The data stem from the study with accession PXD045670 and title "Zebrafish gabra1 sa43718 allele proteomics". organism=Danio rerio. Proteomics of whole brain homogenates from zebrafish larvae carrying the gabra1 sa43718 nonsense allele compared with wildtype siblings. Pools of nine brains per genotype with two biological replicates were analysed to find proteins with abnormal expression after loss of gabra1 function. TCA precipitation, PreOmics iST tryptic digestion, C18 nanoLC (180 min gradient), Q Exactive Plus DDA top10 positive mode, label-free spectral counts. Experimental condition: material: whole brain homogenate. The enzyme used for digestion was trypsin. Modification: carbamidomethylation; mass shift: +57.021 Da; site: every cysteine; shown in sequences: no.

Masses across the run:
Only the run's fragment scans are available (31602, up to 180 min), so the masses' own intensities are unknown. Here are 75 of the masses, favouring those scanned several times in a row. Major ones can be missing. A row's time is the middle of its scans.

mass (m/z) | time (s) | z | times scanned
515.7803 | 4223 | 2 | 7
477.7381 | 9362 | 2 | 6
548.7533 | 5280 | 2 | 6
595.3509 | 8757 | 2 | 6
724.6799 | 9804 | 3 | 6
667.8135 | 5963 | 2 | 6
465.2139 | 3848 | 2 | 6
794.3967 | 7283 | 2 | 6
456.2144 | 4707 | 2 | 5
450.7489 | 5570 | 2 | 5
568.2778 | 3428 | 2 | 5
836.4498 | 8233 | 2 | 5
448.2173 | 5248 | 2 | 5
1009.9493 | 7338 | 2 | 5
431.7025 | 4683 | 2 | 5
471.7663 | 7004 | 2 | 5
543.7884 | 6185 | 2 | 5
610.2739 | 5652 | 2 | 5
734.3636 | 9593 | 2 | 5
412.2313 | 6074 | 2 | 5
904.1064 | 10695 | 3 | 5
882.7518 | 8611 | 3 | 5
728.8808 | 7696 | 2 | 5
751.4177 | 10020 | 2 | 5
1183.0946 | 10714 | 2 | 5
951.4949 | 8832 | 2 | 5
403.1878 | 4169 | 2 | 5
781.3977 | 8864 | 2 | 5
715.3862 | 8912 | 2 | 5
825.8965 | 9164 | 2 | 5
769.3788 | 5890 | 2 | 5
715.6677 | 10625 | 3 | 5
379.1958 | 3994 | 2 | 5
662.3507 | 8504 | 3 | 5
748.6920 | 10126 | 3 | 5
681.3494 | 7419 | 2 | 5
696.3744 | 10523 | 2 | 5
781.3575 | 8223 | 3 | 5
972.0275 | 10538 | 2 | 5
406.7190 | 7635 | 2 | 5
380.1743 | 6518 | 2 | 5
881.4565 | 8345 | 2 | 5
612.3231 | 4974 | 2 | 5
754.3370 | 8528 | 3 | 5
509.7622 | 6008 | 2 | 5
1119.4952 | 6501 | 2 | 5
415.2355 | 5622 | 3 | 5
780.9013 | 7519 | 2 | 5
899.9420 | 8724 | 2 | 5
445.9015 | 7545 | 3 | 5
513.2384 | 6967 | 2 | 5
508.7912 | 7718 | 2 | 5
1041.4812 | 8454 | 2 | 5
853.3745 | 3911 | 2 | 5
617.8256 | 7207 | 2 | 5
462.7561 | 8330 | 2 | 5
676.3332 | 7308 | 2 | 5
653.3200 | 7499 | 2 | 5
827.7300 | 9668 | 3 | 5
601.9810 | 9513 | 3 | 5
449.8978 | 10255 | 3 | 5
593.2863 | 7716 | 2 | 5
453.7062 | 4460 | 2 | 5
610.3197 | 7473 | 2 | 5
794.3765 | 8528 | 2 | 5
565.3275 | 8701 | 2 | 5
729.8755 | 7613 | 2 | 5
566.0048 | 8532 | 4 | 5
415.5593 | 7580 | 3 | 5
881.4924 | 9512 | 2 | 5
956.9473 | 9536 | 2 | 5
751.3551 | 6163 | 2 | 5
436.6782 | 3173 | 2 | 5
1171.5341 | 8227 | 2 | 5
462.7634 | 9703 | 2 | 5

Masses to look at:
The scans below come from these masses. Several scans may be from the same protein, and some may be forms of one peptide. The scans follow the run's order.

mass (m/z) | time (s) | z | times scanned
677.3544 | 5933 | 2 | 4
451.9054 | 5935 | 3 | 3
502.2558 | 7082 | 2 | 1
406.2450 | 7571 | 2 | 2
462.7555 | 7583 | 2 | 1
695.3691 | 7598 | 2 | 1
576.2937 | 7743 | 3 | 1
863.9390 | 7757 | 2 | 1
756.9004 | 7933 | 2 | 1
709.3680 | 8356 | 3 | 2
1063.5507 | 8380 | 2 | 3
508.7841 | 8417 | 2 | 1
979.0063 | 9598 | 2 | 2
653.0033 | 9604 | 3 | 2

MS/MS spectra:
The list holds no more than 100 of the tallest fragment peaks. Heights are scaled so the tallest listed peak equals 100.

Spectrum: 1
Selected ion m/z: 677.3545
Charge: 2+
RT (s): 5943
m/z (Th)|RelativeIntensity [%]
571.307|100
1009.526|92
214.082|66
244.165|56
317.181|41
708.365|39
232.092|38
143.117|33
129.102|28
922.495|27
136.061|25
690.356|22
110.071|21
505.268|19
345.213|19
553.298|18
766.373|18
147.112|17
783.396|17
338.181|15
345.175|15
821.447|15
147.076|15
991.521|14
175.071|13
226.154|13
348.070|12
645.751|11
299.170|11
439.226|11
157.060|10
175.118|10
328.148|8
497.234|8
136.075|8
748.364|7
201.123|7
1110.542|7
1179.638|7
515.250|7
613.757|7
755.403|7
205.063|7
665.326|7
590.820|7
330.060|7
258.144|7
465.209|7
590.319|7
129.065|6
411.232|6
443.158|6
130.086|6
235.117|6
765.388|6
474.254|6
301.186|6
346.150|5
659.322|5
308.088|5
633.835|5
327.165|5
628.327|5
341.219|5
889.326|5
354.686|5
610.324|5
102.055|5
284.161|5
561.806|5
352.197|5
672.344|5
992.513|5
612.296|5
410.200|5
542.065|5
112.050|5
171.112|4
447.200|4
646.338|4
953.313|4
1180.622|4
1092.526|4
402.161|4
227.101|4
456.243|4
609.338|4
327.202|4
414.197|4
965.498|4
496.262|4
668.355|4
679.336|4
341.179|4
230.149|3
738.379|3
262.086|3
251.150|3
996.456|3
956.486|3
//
Suggested sequence: SSGISTIHPETPK, secure, 99%
Matched peaks: {"571.307": "y5", "1009.526": "y9", "214.082": "b3-H2O", "244.165": "y2", "317.181": "a4", "708.365": "y6", "232.092": "b3", "143.117": "internal GI-CO", "129.102": "y1-H2O", "922.495": "y8", "690.356": "y6-H2O", "110.071": "Imm-H", "505.268": "y9++", "345.213": "y3", "553.298": "y5-H2O", "147.112": "y1", "783.396": "b8", "345.175": "b4", "821.447": "y7", "147.076": "a2", "991.521": "y9-H2O", "175.071": "b2", "226.154": "y2-H2O", "439.226": "internal STIH", "157.060": "b2-H2O", "328.148": "internal PET", "201.123": "internal IS", "1110.542": "b11", "1179.638": "y11", "515.250": "b6-H2O", "755.403": "a8", "590.820": "y11++ iso1", "258.144": "internal SGI", "465.209": "internal HPET", "590.319": "y11++", "411.232": "y7++", "130.086": "y1-NH3", "235.117": "internal HP", "765.388": "b8-H2O", "474.254": "y4", "633.835": "y12++", "327.165": "b4-H2O", "628.327": "b7-H2O", "354.686": "y6++", "102.055": "Imm-E", "561.806": "y10++", "352.197": "internal TIH", "171.112": "internal GI", "646.338": "b7", "1092.526": "b11-H2O", "227.101": "internal PE", "456.243": "y4-H2O", "327.202": "y3-H2O", "414.197": "b5-H2O", "496.262": "y9-H2O++", "251.150": "internal IH"}

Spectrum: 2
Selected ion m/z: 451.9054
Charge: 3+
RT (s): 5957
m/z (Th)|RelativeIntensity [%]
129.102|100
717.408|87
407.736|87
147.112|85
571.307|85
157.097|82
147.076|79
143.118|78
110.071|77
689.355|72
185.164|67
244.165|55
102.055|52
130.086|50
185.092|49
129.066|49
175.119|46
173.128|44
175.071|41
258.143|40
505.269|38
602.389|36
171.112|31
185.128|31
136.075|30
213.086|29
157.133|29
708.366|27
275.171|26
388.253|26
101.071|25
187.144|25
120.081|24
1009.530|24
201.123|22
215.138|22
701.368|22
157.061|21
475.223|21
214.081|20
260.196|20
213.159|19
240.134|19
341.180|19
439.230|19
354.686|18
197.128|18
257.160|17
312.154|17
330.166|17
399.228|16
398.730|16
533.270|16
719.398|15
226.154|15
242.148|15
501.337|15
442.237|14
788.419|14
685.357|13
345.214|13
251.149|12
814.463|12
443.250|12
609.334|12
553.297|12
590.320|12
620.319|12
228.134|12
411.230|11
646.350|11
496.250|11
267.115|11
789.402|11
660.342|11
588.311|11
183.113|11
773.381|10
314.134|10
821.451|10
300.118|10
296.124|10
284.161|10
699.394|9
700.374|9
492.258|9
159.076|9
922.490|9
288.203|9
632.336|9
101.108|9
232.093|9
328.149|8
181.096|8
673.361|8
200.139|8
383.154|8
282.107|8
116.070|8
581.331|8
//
The same neutral mass as scan 1, in a different charge state and at about the same time. Shared peaks include that scan's y6, y6++, y7, y7++, y8, y9, y9++ and y11++.
Suggested sequence: SSGISTIHPETPK, secure, 99%
Matched peaks: {"129.102": "y1-H2O", "147.112": "y1", "571.307": "y5", "147.076": "a2", "110.071": "Imm-H", "244.165": "y2", "102.055": "Imm-E", "130.086": "y1-NH3", "175.071": "b2", "258.143": "internal SGI", "505.269": "y9++", "708.366": "y6", "1009.530": "y9", "157.061": "b2-H2O", "214.081": "b3-H2O", "240.134": "internal SGI-H2O", "439.230": "internal STIH", "354.686": "y6++", "226.154": "y2-H2O", "345.214": "y3", "553.297": "y5-H2O", "590.320": "y11++", "411.230": "y7++", "496.250": "b10-H2O++", "821.451": "y7", "922.490": "y8", "101.108": "Imm-K", "232.093": "b3", "328.149": "internal PET"}

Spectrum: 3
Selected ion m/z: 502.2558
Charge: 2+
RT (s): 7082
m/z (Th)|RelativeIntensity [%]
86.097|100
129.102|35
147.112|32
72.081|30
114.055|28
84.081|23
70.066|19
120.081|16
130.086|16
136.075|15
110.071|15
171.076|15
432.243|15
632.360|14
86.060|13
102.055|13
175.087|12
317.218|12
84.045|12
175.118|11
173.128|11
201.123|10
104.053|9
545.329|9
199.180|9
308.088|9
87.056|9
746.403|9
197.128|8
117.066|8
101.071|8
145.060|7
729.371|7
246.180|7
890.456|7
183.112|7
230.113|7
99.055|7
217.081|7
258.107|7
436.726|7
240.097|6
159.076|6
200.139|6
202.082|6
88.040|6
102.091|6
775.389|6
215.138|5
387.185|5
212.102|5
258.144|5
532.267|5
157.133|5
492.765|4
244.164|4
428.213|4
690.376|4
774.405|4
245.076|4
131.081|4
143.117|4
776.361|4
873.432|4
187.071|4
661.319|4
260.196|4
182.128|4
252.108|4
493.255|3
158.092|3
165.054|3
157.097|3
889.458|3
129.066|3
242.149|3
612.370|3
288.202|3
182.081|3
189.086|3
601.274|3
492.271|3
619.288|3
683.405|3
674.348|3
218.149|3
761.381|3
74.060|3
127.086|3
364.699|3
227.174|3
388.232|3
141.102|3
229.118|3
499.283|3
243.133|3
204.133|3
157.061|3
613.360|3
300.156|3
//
Suggested sequence: (+42.01)-AGSNSIDAVK, secure, 99%
Matched peaks: {"86.097": "Imm-L/I", "129.102": "y1-H2O", "147.112": "y1", "72.081": "Imm-V", "114.055": "b1", "84.081": "Imm-K-NH3", "130.086": "y1-NH3", "171.076": "b2", "432.243": "y4", "632.360": "y6", "86.060": "a1", "317.218": "y3", "173.128": "internal SI-CO", "201.123": "internal SI", "545.329": "y5", "87.056": "Imm-N", "746.403": "y7", "117.066": "internal GS-CO", "145.060": "internal GS", "729.371": "y7-NH3", "246.180": "y2", "890.456": "y9", "183.112": "internal SI-H2O", "230.113": "a3", "258.107": "b3", "436.726": "y9-H2O++", "240.097": "b3-H2O", "159.076": "internal DA-CO", "202.082": "internal SN", "88.040": "Imm-D", "387.185": "internal SIDA", "873.432": "y9-NH3", "187.071": "internal DA", "493.255": "parent-H2O++", "364.699": "y7-H2O++", "229.118": "internal ID", "300.156": "internal IDA"}

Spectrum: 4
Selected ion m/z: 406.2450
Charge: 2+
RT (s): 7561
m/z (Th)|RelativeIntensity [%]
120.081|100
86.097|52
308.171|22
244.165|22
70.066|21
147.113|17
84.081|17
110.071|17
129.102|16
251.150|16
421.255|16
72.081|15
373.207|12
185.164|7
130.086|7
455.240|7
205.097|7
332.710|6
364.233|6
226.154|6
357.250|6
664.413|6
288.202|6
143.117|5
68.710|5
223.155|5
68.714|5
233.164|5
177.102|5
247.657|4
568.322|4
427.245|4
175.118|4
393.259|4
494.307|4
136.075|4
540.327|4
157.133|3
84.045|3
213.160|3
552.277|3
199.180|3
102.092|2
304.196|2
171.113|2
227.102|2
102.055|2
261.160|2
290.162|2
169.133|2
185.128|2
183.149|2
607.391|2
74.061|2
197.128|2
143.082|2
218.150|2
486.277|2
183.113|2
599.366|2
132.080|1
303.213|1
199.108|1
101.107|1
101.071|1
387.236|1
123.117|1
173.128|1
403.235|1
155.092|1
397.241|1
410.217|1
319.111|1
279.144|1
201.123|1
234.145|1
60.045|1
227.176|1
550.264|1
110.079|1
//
Suggested sequence: FGLHLPK, secure, 99%
Matched peaks: {"120.081": "Imm-F", "86.097": "Imm-L/I", "308.171": "internal GLH", "244.165": "y2", "70.066": "Imm-P", "147.113": "y1", "84.081": "Imm-K-NH3", "110.071": "Imm-H", "129.102": "y1-H2O", "251.150": "internal LH", "421.255": "internal GLHL", "130.086": "y1-NH3", "455.240": "b4", "205.097": "b2", "332.710": "y6++", "364.233": "internal LHL", "226.154": "y2-H2O", "357.250": "y3", "664.413": "y6", "143.117": "internal GL-CO", "223.155": "internal LH-CO", "177.102": "a2", "247.657": "y4++", "568.322": "b5", "427.245": "a4", "494.307": "y4", "540.327": "a5", "304.196": "y5++", "171.113": "internal GL", "607.391": "y5", "101.107": "Imm-K", "397.241": "parent-H2O++"}

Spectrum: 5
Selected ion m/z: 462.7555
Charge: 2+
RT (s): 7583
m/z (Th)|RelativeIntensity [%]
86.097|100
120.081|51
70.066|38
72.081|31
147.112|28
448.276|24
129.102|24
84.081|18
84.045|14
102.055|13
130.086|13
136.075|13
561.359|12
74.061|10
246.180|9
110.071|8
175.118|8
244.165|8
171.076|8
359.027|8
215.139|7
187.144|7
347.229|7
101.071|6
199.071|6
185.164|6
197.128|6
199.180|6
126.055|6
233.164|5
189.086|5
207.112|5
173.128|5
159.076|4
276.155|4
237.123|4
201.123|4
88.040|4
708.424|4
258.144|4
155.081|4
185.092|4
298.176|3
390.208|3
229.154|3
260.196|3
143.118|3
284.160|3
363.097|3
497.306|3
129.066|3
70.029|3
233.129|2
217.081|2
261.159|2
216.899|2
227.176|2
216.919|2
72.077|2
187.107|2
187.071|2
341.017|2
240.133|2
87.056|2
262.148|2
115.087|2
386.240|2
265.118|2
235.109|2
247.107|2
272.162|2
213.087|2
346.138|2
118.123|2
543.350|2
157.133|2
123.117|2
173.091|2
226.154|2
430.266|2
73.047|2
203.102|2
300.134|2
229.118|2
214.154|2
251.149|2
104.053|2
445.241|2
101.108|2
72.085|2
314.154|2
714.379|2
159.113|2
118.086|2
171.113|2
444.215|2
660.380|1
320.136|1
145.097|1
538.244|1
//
Suggested sequence: ESFLTTVK, secure, 99%
Matched peaks: {"86.097": "Imm-L/I", "120.081": "Imm-F", "72.081": "Imm-V", "147.112": "y1", "448.276": "y4", "129.102": "y1-H2O", "84.081": "Imm-K-NH3", "84.045": "Imm-E-H2O", "102.055": "a1", "130.086": "y1-NH3", "561.359": "y5", "74.061": "Imm-T", "246.180": "y2", "215.139": "internal LT", "187.144": "internal LT-CO", "347.229": "y3", "199.071": "b2-H2O", "197.128": "internal LT-H2O", "233.164": "internal FL-CO", "189.086": "a2", "207.112": "internal SF-CO", "173.128": "internal TV-CO", "201.123": "internal TV", "708.424": "y6", "185.092": "internal TT-H2O", "229.154": "y2-NH3", "217.081": "b2", "261.159": "internal FL", "235.109": "internal SF", "346.138": "b3-H2O", "543.350": "y5-H2O", "430.266": "y4-H2O", "203.102": "internal TT", "101.108": "Imm-K"}

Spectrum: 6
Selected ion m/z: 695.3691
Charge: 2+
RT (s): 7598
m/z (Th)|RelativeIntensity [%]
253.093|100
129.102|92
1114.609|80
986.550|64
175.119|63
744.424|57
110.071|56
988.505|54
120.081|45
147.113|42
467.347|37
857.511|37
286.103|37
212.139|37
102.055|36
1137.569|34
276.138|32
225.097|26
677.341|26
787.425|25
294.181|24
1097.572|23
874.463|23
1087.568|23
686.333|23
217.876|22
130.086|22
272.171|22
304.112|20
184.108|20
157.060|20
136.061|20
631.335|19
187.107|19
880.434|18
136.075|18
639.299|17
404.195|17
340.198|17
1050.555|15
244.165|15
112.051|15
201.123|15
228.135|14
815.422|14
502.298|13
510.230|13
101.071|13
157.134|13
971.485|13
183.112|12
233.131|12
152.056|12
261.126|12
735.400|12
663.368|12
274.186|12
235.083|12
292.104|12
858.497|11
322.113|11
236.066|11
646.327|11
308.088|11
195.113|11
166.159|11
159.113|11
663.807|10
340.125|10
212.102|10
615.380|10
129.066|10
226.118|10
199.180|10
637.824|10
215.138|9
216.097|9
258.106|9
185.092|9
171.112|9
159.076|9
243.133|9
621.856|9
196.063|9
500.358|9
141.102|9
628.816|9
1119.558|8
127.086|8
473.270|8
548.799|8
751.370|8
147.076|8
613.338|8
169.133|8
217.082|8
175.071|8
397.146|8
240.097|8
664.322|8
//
Suggested sequence: M(+15.99)KQEILEEVVR, probable, 90%
Matched peaks: {"1114.609": "y9", "986.550": "y8", "175.119": "y1", "744.424": "y6", "857.511": "y7", "212.139": "b2-CH4SO", "102.055": "Imm-E", "276.138": "b2", "631.335": "y5", "404.195": "b3", "340.198": "b3-CH4SO", "502.298": "y4", "101.071": "Imm-Q", "274.186": "y2", "646.327": "b5", "621.856": "y10++", "548.799": "y9-H2O++"}
Probably mixed in: DHSGLLQSEEFK/2 at m/z 695.34, with y1 147.113, b2 253.093, y2 294.181, b3 340.125, b4 397.146, b5 510.230, y5 639.299, b7 751.370

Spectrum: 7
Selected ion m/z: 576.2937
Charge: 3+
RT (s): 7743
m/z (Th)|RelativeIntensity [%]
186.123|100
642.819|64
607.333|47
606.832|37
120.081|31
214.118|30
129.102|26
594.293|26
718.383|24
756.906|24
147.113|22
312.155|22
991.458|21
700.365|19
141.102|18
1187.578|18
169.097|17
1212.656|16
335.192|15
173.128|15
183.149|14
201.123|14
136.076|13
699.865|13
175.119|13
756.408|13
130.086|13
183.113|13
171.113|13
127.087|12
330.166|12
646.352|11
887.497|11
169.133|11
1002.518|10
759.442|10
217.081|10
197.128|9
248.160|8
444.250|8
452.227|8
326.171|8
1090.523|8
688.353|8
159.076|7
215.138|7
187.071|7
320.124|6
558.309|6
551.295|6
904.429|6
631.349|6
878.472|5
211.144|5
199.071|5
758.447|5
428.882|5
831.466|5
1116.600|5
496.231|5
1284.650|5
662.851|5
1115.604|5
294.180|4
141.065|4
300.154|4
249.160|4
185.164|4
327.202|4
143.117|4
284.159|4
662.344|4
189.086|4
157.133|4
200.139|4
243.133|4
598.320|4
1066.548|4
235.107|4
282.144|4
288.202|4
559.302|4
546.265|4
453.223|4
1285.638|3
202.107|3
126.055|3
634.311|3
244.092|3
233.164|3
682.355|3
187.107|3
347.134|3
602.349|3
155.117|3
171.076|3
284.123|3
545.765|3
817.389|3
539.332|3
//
Suggested sequence: ISELPPVSSEHVGGYR, probable, 90%
Matched peaks: {"642.819": "y12++", "214.118": "internal VGG", "594.293": "y11++", "312.155": "b3-H2O", "991.458": "y9", "1187.578": "y11", "173.128": "a2", "201.123": "b2", "136.076": "Imm-Y", "175.119": "y1", "183.113": "b2-H2O", "330.166": "b3", "452.227": "y4", "1090.523": "y10", "688.353": "y6", "551.295": "y5", "904.429": "y8", "496.231": "y9++", "1284.650": "y12", "294.180": "internal PPV", "284.159": "internal PVS", "546.265": "y10++ iso1", "634.311": "y12-NH3++", "545.765": "y10++", "817.389": "y7"}

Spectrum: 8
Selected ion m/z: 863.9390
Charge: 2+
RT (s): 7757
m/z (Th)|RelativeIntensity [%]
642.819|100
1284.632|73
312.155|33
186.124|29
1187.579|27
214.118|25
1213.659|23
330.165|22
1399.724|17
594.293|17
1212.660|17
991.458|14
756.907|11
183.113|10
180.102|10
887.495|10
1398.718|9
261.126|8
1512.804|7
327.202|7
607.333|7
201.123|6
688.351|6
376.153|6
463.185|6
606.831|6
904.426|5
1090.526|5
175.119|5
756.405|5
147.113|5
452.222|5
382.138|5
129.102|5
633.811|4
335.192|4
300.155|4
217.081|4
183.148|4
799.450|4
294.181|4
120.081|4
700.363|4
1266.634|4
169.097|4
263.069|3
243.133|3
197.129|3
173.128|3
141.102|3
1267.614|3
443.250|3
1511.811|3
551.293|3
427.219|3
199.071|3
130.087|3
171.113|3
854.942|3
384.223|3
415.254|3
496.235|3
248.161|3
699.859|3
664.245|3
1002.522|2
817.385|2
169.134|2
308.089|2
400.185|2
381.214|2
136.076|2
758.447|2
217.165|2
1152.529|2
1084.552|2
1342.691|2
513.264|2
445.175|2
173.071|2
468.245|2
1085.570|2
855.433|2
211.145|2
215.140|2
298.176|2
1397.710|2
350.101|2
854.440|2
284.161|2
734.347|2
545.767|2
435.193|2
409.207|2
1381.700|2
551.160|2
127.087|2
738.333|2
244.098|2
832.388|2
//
Same neutral mass as scan 7, at another charge and at about the same time. Recurring here: scan 7's y9, y9++, y10, y10++, y11, y11++, y12 and y12++.
Suggested sequence: ISELPPVSSEHVGGYR, secure, 99%
Matched peaks: {"642.819": "y12++", "1284.632": "y12", "312.155": "b3-H2O", "1187.579": "y11", "214.118": "internal VGG", "330.165": "b3", "594.293": "y11++", "991.458": "y9", "183.113": "b2-H2O", "201.123": "b2", "688.351": "y6", "904.426": "y8", "1090.526": "y10", "175.119": "y1", "452.222": "y4", "633.811": "y12-H2O++", "217.081": "internal SE", "183.148": "internal LP-CO", "294.181": "internal PPV", "243.133": "internal EL", "197.129": "internal PV", "173.128": "a2", "1267.614": "y12-NH3", "443.250": "b4", "551.293": "y5", "427.219": "internal SELP", "199.071": "internal SE-H2O", "854.942": "parent-H2O++", "415.254": "a4", "496.235": "y9++", "169.134": "internal PV-CO", "381.214": "internal PPVS", "136.076": "Imm-Y", "468.245": "internal PPVSS", "855.433": "parent-NH3++", "211.145": "internal LP", "215.140": "internal EL-CO", "1397.710": "y13", "284.161": "internal PVS", "545.767": "y10++"}

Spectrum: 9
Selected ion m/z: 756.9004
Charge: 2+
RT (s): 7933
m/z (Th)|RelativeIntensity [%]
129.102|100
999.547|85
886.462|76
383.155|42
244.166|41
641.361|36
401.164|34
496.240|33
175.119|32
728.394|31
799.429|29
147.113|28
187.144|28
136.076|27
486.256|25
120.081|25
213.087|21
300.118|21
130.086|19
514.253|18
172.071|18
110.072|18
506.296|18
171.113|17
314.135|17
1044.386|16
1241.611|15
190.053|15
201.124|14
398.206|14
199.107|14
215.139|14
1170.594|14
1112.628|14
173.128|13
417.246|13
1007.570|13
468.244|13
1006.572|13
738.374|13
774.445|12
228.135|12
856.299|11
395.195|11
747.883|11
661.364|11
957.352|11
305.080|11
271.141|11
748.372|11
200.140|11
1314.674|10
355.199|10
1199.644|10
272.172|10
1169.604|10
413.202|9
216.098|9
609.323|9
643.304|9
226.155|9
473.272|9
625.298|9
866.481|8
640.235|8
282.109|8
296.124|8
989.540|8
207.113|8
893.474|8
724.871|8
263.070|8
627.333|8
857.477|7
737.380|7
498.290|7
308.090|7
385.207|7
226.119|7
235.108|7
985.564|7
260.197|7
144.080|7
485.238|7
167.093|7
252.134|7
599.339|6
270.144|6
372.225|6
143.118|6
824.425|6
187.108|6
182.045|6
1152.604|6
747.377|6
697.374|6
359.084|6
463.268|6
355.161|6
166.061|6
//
Suggested sequence: TPDSILSASPATQPK, secure, 99%
Matched peaks: {"129.102": "y1-H2O", "999.547": "y10", "886.462": "y9", "383.155": "b4-H2O", "244.166": "y2", "641.361": "y6", "401.164": "b4", "496.240": "b5-H2O", "728.394": "y7", "799.429": "y8", "147.113": "y1", "486.256": "a5", "213.087": "internal PD", "300.118": "internal PDS", "130.086": "y1-NH3", "514.253": "b5", "171.113": "a2", "314.135": "b3", "201.124": "internal SI", "398.206": "internal PATQ", "199.107": "b2", "1112.628": "y11", "173.128": "internal SI-CO", "747.883": "parent-H2O++", "1314.674": "y13", "355.199": "y3-NH3", "413.202": "internal PDSI", "609.323": "b6-H2O", "226.155": "y2-H2O", "473.272": "y4", "282.109": "internal PDS-H2O", "296.124": "b3-H2O", "627.333": "b6", "226.119": "internal QP", "252.134": "internal PAT-H2O", "599.339": "a6", "270.144": "internal PAT", "372.225": "y3", "697.374": "y14-H2O++"}

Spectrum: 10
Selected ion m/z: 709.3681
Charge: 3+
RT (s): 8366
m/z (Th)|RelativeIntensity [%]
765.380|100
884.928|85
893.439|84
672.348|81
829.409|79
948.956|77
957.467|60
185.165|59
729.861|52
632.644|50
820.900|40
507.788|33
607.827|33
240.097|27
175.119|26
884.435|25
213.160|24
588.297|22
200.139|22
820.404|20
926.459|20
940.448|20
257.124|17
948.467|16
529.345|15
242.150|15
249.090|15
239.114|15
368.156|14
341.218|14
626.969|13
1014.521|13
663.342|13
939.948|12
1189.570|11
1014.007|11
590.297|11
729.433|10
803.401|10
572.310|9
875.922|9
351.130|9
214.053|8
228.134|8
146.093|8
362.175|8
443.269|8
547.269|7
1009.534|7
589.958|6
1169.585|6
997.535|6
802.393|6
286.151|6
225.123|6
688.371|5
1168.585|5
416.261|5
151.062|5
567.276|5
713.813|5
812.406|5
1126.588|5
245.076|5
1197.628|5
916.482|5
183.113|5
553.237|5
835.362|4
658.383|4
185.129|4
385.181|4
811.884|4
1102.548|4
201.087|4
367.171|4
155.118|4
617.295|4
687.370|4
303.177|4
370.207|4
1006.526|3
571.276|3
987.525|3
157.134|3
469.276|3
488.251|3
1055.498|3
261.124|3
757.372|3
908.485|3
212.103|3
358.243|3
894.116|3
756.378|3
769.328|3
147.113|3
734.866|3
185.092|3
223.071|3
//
Suggested sequence: VLQQQADEAEERAEILQR, secure, 99%
Matched peaks: {"765.380": "y13++", "884.928": "y15-NH3++", "893.439": "y15++", "672.348": "y11++", "829.409": "y14++", "948.956": "y16-NH3++", "957.467": "y16++", "185.165": "a2", "729.861": "y12++", "820.900": "y14-NH3++", "507.788": "y8++", "607.827": "y10++", "175.119": "y1", "884.435": "y15-H2O++", "213.160": "b2", "820.404": "y14-H2O++", "257.124": "internal QQ", "948.467": "y16-H2O++", "529.345": "y4", "242.150": "internal LQ", "341.218": "b3", "663.342": "y11-H2O++", "1014.007": "y17++", "572.310": "y9++", "443.269": "y7++", "997.535": "y8-NH3", "286.151": "y2-NH3", "416.261": "y3", "1126.588": "y9-NH3", "245.076": "internal DE", "1197.628": "y10-NH3", "658.383": "y5", "385.181": "internal QQQ", "201.087": "internal EA", "303.177": "y2", "370.207": "internal LQQ", "469.276": "b4", "756.378": "y13-H2O++"}

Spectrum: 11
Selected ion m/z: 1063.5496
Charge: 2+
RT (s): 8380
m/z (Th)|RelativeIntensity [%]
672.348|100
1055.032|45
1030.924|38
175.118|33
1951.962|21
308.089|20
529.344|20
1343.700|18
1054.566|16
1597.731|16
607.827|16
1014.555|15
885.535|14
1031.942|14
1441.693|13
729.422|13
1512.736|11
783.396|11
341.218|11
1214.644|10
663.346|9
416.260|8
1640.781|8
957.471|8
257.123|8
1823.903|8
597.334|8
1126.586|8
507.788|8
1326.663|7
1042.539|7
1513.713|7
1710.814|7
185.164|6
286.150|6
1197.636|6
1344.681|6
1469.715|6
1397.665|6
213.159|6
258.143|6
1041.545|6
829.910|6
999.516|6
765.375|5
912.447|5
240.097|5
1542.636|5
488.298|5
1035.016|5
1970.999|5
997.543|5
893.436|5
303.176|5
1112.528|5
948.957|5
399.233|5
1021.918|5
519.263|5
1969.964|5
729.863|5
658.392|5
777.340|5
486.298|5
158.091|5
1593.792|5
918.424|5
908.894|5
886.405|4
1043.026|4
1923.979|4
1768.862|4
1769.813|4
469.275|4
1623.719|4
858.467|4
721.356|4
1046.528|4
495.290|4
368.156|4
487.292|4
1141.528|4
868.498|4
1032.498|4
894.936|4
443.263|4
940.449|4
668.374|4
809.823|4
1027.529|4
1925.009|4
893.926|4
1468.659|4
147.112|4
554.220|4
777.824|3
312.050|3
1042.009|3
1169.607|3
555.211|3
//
The same neutral mass as scan 10, at another charge and at about the same time. Recurring here: that scan's y4, y5, y10++, y11++, y12++, y13++, y15++ and y16++.
Suggested sequence: VLQQQADEAEERAEILQR, secure, 99%
Matched peaks: {"672.348": "y11++", "1055.032": "parent-NH3++", "175.118": "y1", "1951.962": "b17", "529.344": "y4", "1343.700": "y11", "1597.731": "b14", "607.827": "y10++", "1014.555": "y8", "1441.693": "y12-NH3", "729.422": "y6", "1512.736": "y13-NH3", "783.396": "b7", "341.218": "b3", "1214.644": "y10", "663.346": "y11-H2O++", "416.260": "y3", "1640.781": "y14-NH3", "957.471": "y16++", "257.123": "internal QQ", "1823.903": "b16", "597.334": "b5", "1126.586": "y9-NH3", "1326.663": "y11-NH3", "1710.814": "b15", "185.164": "a2", "286.150": "y2-NH3", "1397.665": "b12", "213.159": "b2", "765.375": "y13++", "912.447": "b8", "997.543": "y8-NH3", "893.436": "y15++", "303.176": "y2", "1112.528": "b10", "948.957": "y16-NH3++", "399.233": "y3-NH3", "729.863": "y12++", "658.392": "y5", "158.091": "y1-NH3", "1923.979": "a17", "469.275": "b4", "868.498": "y7-NH3", "668.374": "b6"}

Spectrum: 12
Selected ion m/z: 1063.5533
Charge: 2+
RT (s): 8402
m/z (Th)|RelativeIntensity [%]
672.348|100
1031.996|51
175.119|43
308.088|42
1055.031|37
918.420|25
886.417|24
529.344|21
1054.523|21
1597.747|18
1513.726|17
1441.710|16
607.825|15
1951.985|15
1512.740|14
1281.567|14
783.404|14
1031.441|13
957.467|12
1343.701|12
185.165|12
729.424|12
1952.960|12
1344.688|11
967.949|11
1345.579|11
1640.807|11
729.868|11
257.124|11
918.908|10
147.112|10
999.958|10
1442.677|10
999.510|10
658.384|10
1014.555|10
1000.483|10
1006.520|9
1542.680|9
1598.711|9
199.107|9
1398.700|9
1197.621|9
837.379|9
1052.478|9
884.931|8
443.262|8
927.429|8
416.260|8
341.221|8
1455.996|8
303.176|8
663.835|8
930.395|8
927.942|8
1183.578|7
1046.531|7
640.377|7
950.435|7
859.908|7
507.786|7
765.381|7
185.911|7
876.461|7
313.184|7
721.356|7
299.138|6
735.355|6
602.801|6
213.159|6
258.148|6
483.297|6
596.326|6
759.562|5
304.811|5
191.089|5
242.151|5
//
Same precursor as scan 11 and at about the same time. Shared peaks include that scan's y6, y8, y10++, y11, y11++, y12++, y13++ and y16++.
Suggested sequence: VLQQQADEAEERAEILQR, probable, 90%
Matched peaks: {"672.348": "y11++", "175.119": "y1", "1055.031": "parent-NH3++", "529.344": "y4", "1054.523": "parent-H2O++", "1597.747": "b14", "1441.710": "y12-NH3", "607.825": "y10++", "1951.985": "b17", "1512.740": "y13-NH3", "783.404": "b7", "957.467": "y16++", "1343.701": "y11", "185.165": "a2", "729.424": "y6", "1640.807": "y14-NH3", "729.868": "y12++", "257.124": "internal QQ", "658.384": "y5", "1014.555": "y8", "1197.621": "y10-NH3", "884.931": "y15-NH3++", "416.260": "y3", "341.221": "b3", "303.176": "y2", "663.835": "y11-NH3++", "640.377": "y5-H2O", "765.381": "y13++", "721.356": "y12-NH3++", "213.159": "b2", "242.151": "internal LQ"}

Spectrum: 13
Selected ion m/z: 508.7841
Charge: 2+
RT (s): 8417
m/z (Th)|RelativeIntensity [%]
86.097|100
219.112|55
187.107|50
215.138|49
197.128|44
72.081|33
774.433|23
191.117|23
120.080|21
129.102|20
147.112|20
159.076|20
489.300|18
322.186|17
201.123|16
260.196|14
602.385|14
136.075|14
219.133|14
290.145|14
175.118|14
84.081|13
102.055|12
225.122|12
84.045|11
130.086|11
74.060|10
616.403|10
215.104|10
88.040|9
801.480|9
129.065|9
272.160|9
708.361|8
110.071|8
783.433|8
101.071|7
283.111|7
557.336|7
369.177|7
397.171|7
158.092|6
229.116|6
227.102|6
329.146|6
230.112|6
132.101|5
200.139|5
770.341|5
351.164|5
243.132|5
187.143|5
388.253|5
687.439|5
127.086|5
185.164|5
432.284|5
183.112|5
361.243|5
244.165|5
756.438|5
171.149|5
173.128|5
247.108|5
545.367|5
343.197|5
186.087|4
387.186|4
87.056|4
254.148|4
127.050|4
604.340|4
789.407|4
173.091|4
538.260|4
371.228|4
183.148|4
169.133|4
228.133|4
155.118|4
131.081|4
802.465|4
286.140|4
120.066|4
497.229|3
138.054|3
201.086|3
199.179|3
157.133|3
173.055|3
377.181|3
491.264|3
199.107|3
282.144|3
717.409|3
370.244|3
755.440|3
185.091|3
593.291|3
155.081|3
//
Suggested sequence: EIGDLTQLK, secure, 99%
Matched peaks: {"86.097": "Imm-L/I", "215.138": "a2", "774.433": "y7", "129.102": "y1-H2O", "147.112": "y1", "489.300": "y4", "260.196": "y2", "602.385": "y5", "84.081": "Imm-K-NH3", "102.055": "a1", "225.122": "b2-H2O", "84.045": "Imm-E-H2O", "130.086": "y1-NH3", "74.060": "Imm-T", "88.040": "Imm-D", "272.160": "a3", "101.071": "Imm-Q", "397.171": "b4-H2O", "243.132": "b2", "388.253": "y3", "343.197": "internal LTQ", "387.186": "internal GDLT", "371.228": "y3-NH3", "286.140": "internal IGD", "282.144": "b3-H2O", "717.409": "y6", "370.244": "y3-H2O"}

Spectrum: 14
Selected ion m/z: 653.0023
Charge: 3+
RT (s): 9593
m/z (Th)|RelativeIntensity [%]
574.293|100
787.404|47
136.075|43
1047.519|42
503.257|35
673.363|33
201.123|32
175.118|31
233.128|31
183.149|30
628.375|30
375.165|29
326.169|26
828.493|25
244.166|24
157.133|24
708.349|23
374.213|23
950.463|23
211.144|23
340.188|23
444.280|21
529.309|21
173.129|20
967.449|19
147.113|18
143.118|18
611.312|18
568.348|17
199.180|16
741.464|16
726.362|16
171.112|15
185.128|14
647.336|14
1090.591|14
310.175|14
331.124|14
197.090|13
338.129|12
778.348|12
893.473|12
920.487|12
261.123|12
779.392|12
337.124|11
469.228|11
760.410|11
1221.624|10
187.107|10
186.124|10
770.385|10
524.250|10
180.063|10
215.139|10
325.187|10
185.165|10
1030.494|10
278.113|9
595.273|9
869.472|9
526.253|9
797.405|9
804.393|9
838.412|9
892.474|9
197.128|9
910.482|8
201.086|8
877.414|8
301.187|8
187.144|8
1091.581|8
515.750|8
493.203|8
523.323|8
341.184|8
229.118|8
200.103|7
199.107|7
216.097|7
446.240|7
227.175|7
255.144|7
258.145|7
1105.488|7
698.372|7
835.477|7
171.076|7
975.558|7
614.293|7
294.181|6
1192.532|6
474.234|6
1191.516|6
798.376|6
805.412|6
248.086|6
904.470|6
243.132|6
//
Suggested sequence: IAPLEEGSLPYNVAEAQR, probable, 90%
Matched peaks: {"574.293": "y5", "787.404": "y7", "136.075": "Imm-Y", "1047.519": "y9", "503.257": "y4", "673.363": "y6", "175.118": "y1", "375.165": "internal PYN", "157.133": "a2", "708.349": "y13-H2O++", "374.213": "y3", "950.463": "y8", "340.188": "internal PLE", "185.128": "b2", "647.336": "parent-NH3+++", "779.392": "b8-H2O", "469.228": "internal PLEE", "770.385": "y7-NH3", "1030.494": "y9-NH3", "526.253": "internal PLEEG", "797.405": "b8", "838.412": "y15++", "892.474": "b9-H2O", "910.482": "b9", "515.750": "y9-NH3++", "258.145": "internal GSL", "474.234": "internal PYNV"}

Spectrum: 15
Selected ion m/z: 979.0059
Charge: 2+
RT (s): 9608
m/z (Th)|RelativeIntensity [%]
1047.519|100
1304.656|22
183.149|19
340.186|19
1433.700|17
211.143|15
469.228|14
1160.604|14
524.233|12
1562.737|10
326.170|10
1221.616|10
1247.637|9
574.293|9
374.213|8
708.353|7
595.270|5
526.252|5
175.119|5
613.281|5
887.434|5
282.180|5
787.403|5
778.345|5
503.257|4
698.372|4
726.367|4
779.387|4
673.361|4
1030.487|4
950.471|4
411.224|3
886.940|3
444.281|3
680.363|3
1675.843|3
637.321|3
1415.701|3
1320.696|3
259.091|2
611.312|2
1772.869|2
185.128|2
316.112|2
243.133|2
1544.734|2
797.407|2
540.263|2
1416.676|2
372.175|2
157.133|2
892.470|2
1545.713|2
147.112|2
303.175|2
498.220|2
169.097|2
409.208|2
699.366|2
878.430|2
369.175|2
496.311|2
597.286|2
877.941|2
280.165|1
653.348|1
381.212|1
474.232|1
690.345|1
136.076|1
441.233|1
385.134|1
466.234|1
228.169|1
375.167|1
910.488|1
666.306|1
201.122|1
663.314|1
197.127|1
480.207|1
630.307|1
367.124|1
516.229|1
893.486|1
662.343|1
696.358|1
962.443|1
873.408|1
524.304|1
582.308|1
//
The same neutral mass as scan 14, in a different charge state and at about the same time. The peaks in common include that scan's y1, y3, y4, y5, y6, y7, y8 and y9.
Suggested sequence: IAPLEEGSLPYNVAEAQR, secure, 99%
Matched peaks: {"1047.519": "y9", "1304.656": "y12", "183.149": "internal PL-CO", "340.186": "internal PLE", "1433.700": "y13", "211.143": "internal PL", "469.228": "internal PLEE", "1160.604": "y10", "1562.737": "y14", "1247.637": "y11", "574.293": "y5", "374.213": "y3", "708.353": "y13-H2O++", "526.252": "internal PLEEG", "175.119": "y1", "613.281": "internal PLEEGS", "887.434": "y16++ iso1", "282.180": "b3", "787.403": "y7", "503.257": "y4", "779.387": "b8-H2O", "673.361": "y6", "1030.487": "y9-NH3", "950.471": "y8", "411.224": "internal APLE", "886.940": "y16++", "1415.701": "y13-H2O", "259.091": "internal EE", "1772.869": "y16", "185.128": "b2", "316.112": "internal EEG", "243.133": "internal LE", "1544.734": "y14-H2O", "797.407": "b8", "1416.676": "y13-NH3", "372.175": "internal LEE", "157.133": "a2", "892.470": "b9-H2O", "1545.713": "y14-NH3", "303.175": "y2", "169.097": "internal AP", "878.430": "y16-NH3++", "496.311": "a5", "877.941": "y16-H2O++", "653.348": "b6", "474.232": "internal PYNV", "136.076": "Imm-Y", "375.167": "internal PYN", "910.488": "b9", "201.122": "internal SL", "524.304": "b5"}

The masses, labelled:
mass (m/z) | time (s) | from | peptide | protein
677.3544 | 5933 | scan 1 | SSGISTIHPETPK | slc25a12
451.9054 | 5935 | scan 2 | SSGISTIHPETPK | slc25a12
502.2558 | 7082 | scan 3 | (+42.01)-AGSNSIDAVK | tpm3
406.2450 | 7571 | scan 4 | FGLHLPK | slc25a12
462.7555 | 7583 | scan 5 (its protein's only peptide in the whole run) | ESFLTTVK | ugt5b2 (rests on one peptide)
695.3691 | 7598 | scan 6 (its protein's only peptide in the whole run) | M(+15.99)KQEILEEVVR | evla (rests on one peptide)
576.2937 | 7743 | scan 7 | ISELPPVSSEHVGGYR | slc25a12
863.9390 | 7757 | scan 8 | ISELPPVSSEHVGGYR | slc25a12
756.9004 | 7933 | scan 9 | TPDSILSASPATQPK | Uncharacterized protein isoform X1 (A0AC58HZZ5)
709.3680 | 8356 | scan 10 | VLQQQADEAEERAEILQR | tpm3
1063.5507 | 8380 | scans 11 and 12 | VLQQQADEAEERAEILQR | tpm3
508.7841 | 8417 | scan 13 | EIGDLTQLK | rsu1
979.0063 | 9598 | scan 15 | IAPLEEGSLPYNVAEAQR | slc25a12
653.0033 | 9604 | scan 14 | IAPLEEGSLPYNVAEAQR | slc25a12

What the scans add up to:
- Scans 1, 2, 4, 7, 8, 14 and 15: 4 peptides of Calcium-binding mitochondrial carrier protein Aralar1 (slc25a12, Q6PFM3). These scans cover residues 293-310, 627-642, 655-661 and 664-676 of its 682 residues.
- Scans 3, 10, 11 and 12: 2 peptides of Tropomyosin alpha-3 chain isoform X5 (tpm3, A0AC58HXM2). These scans cover residues 2-11 and 16-33 of its 248 residues.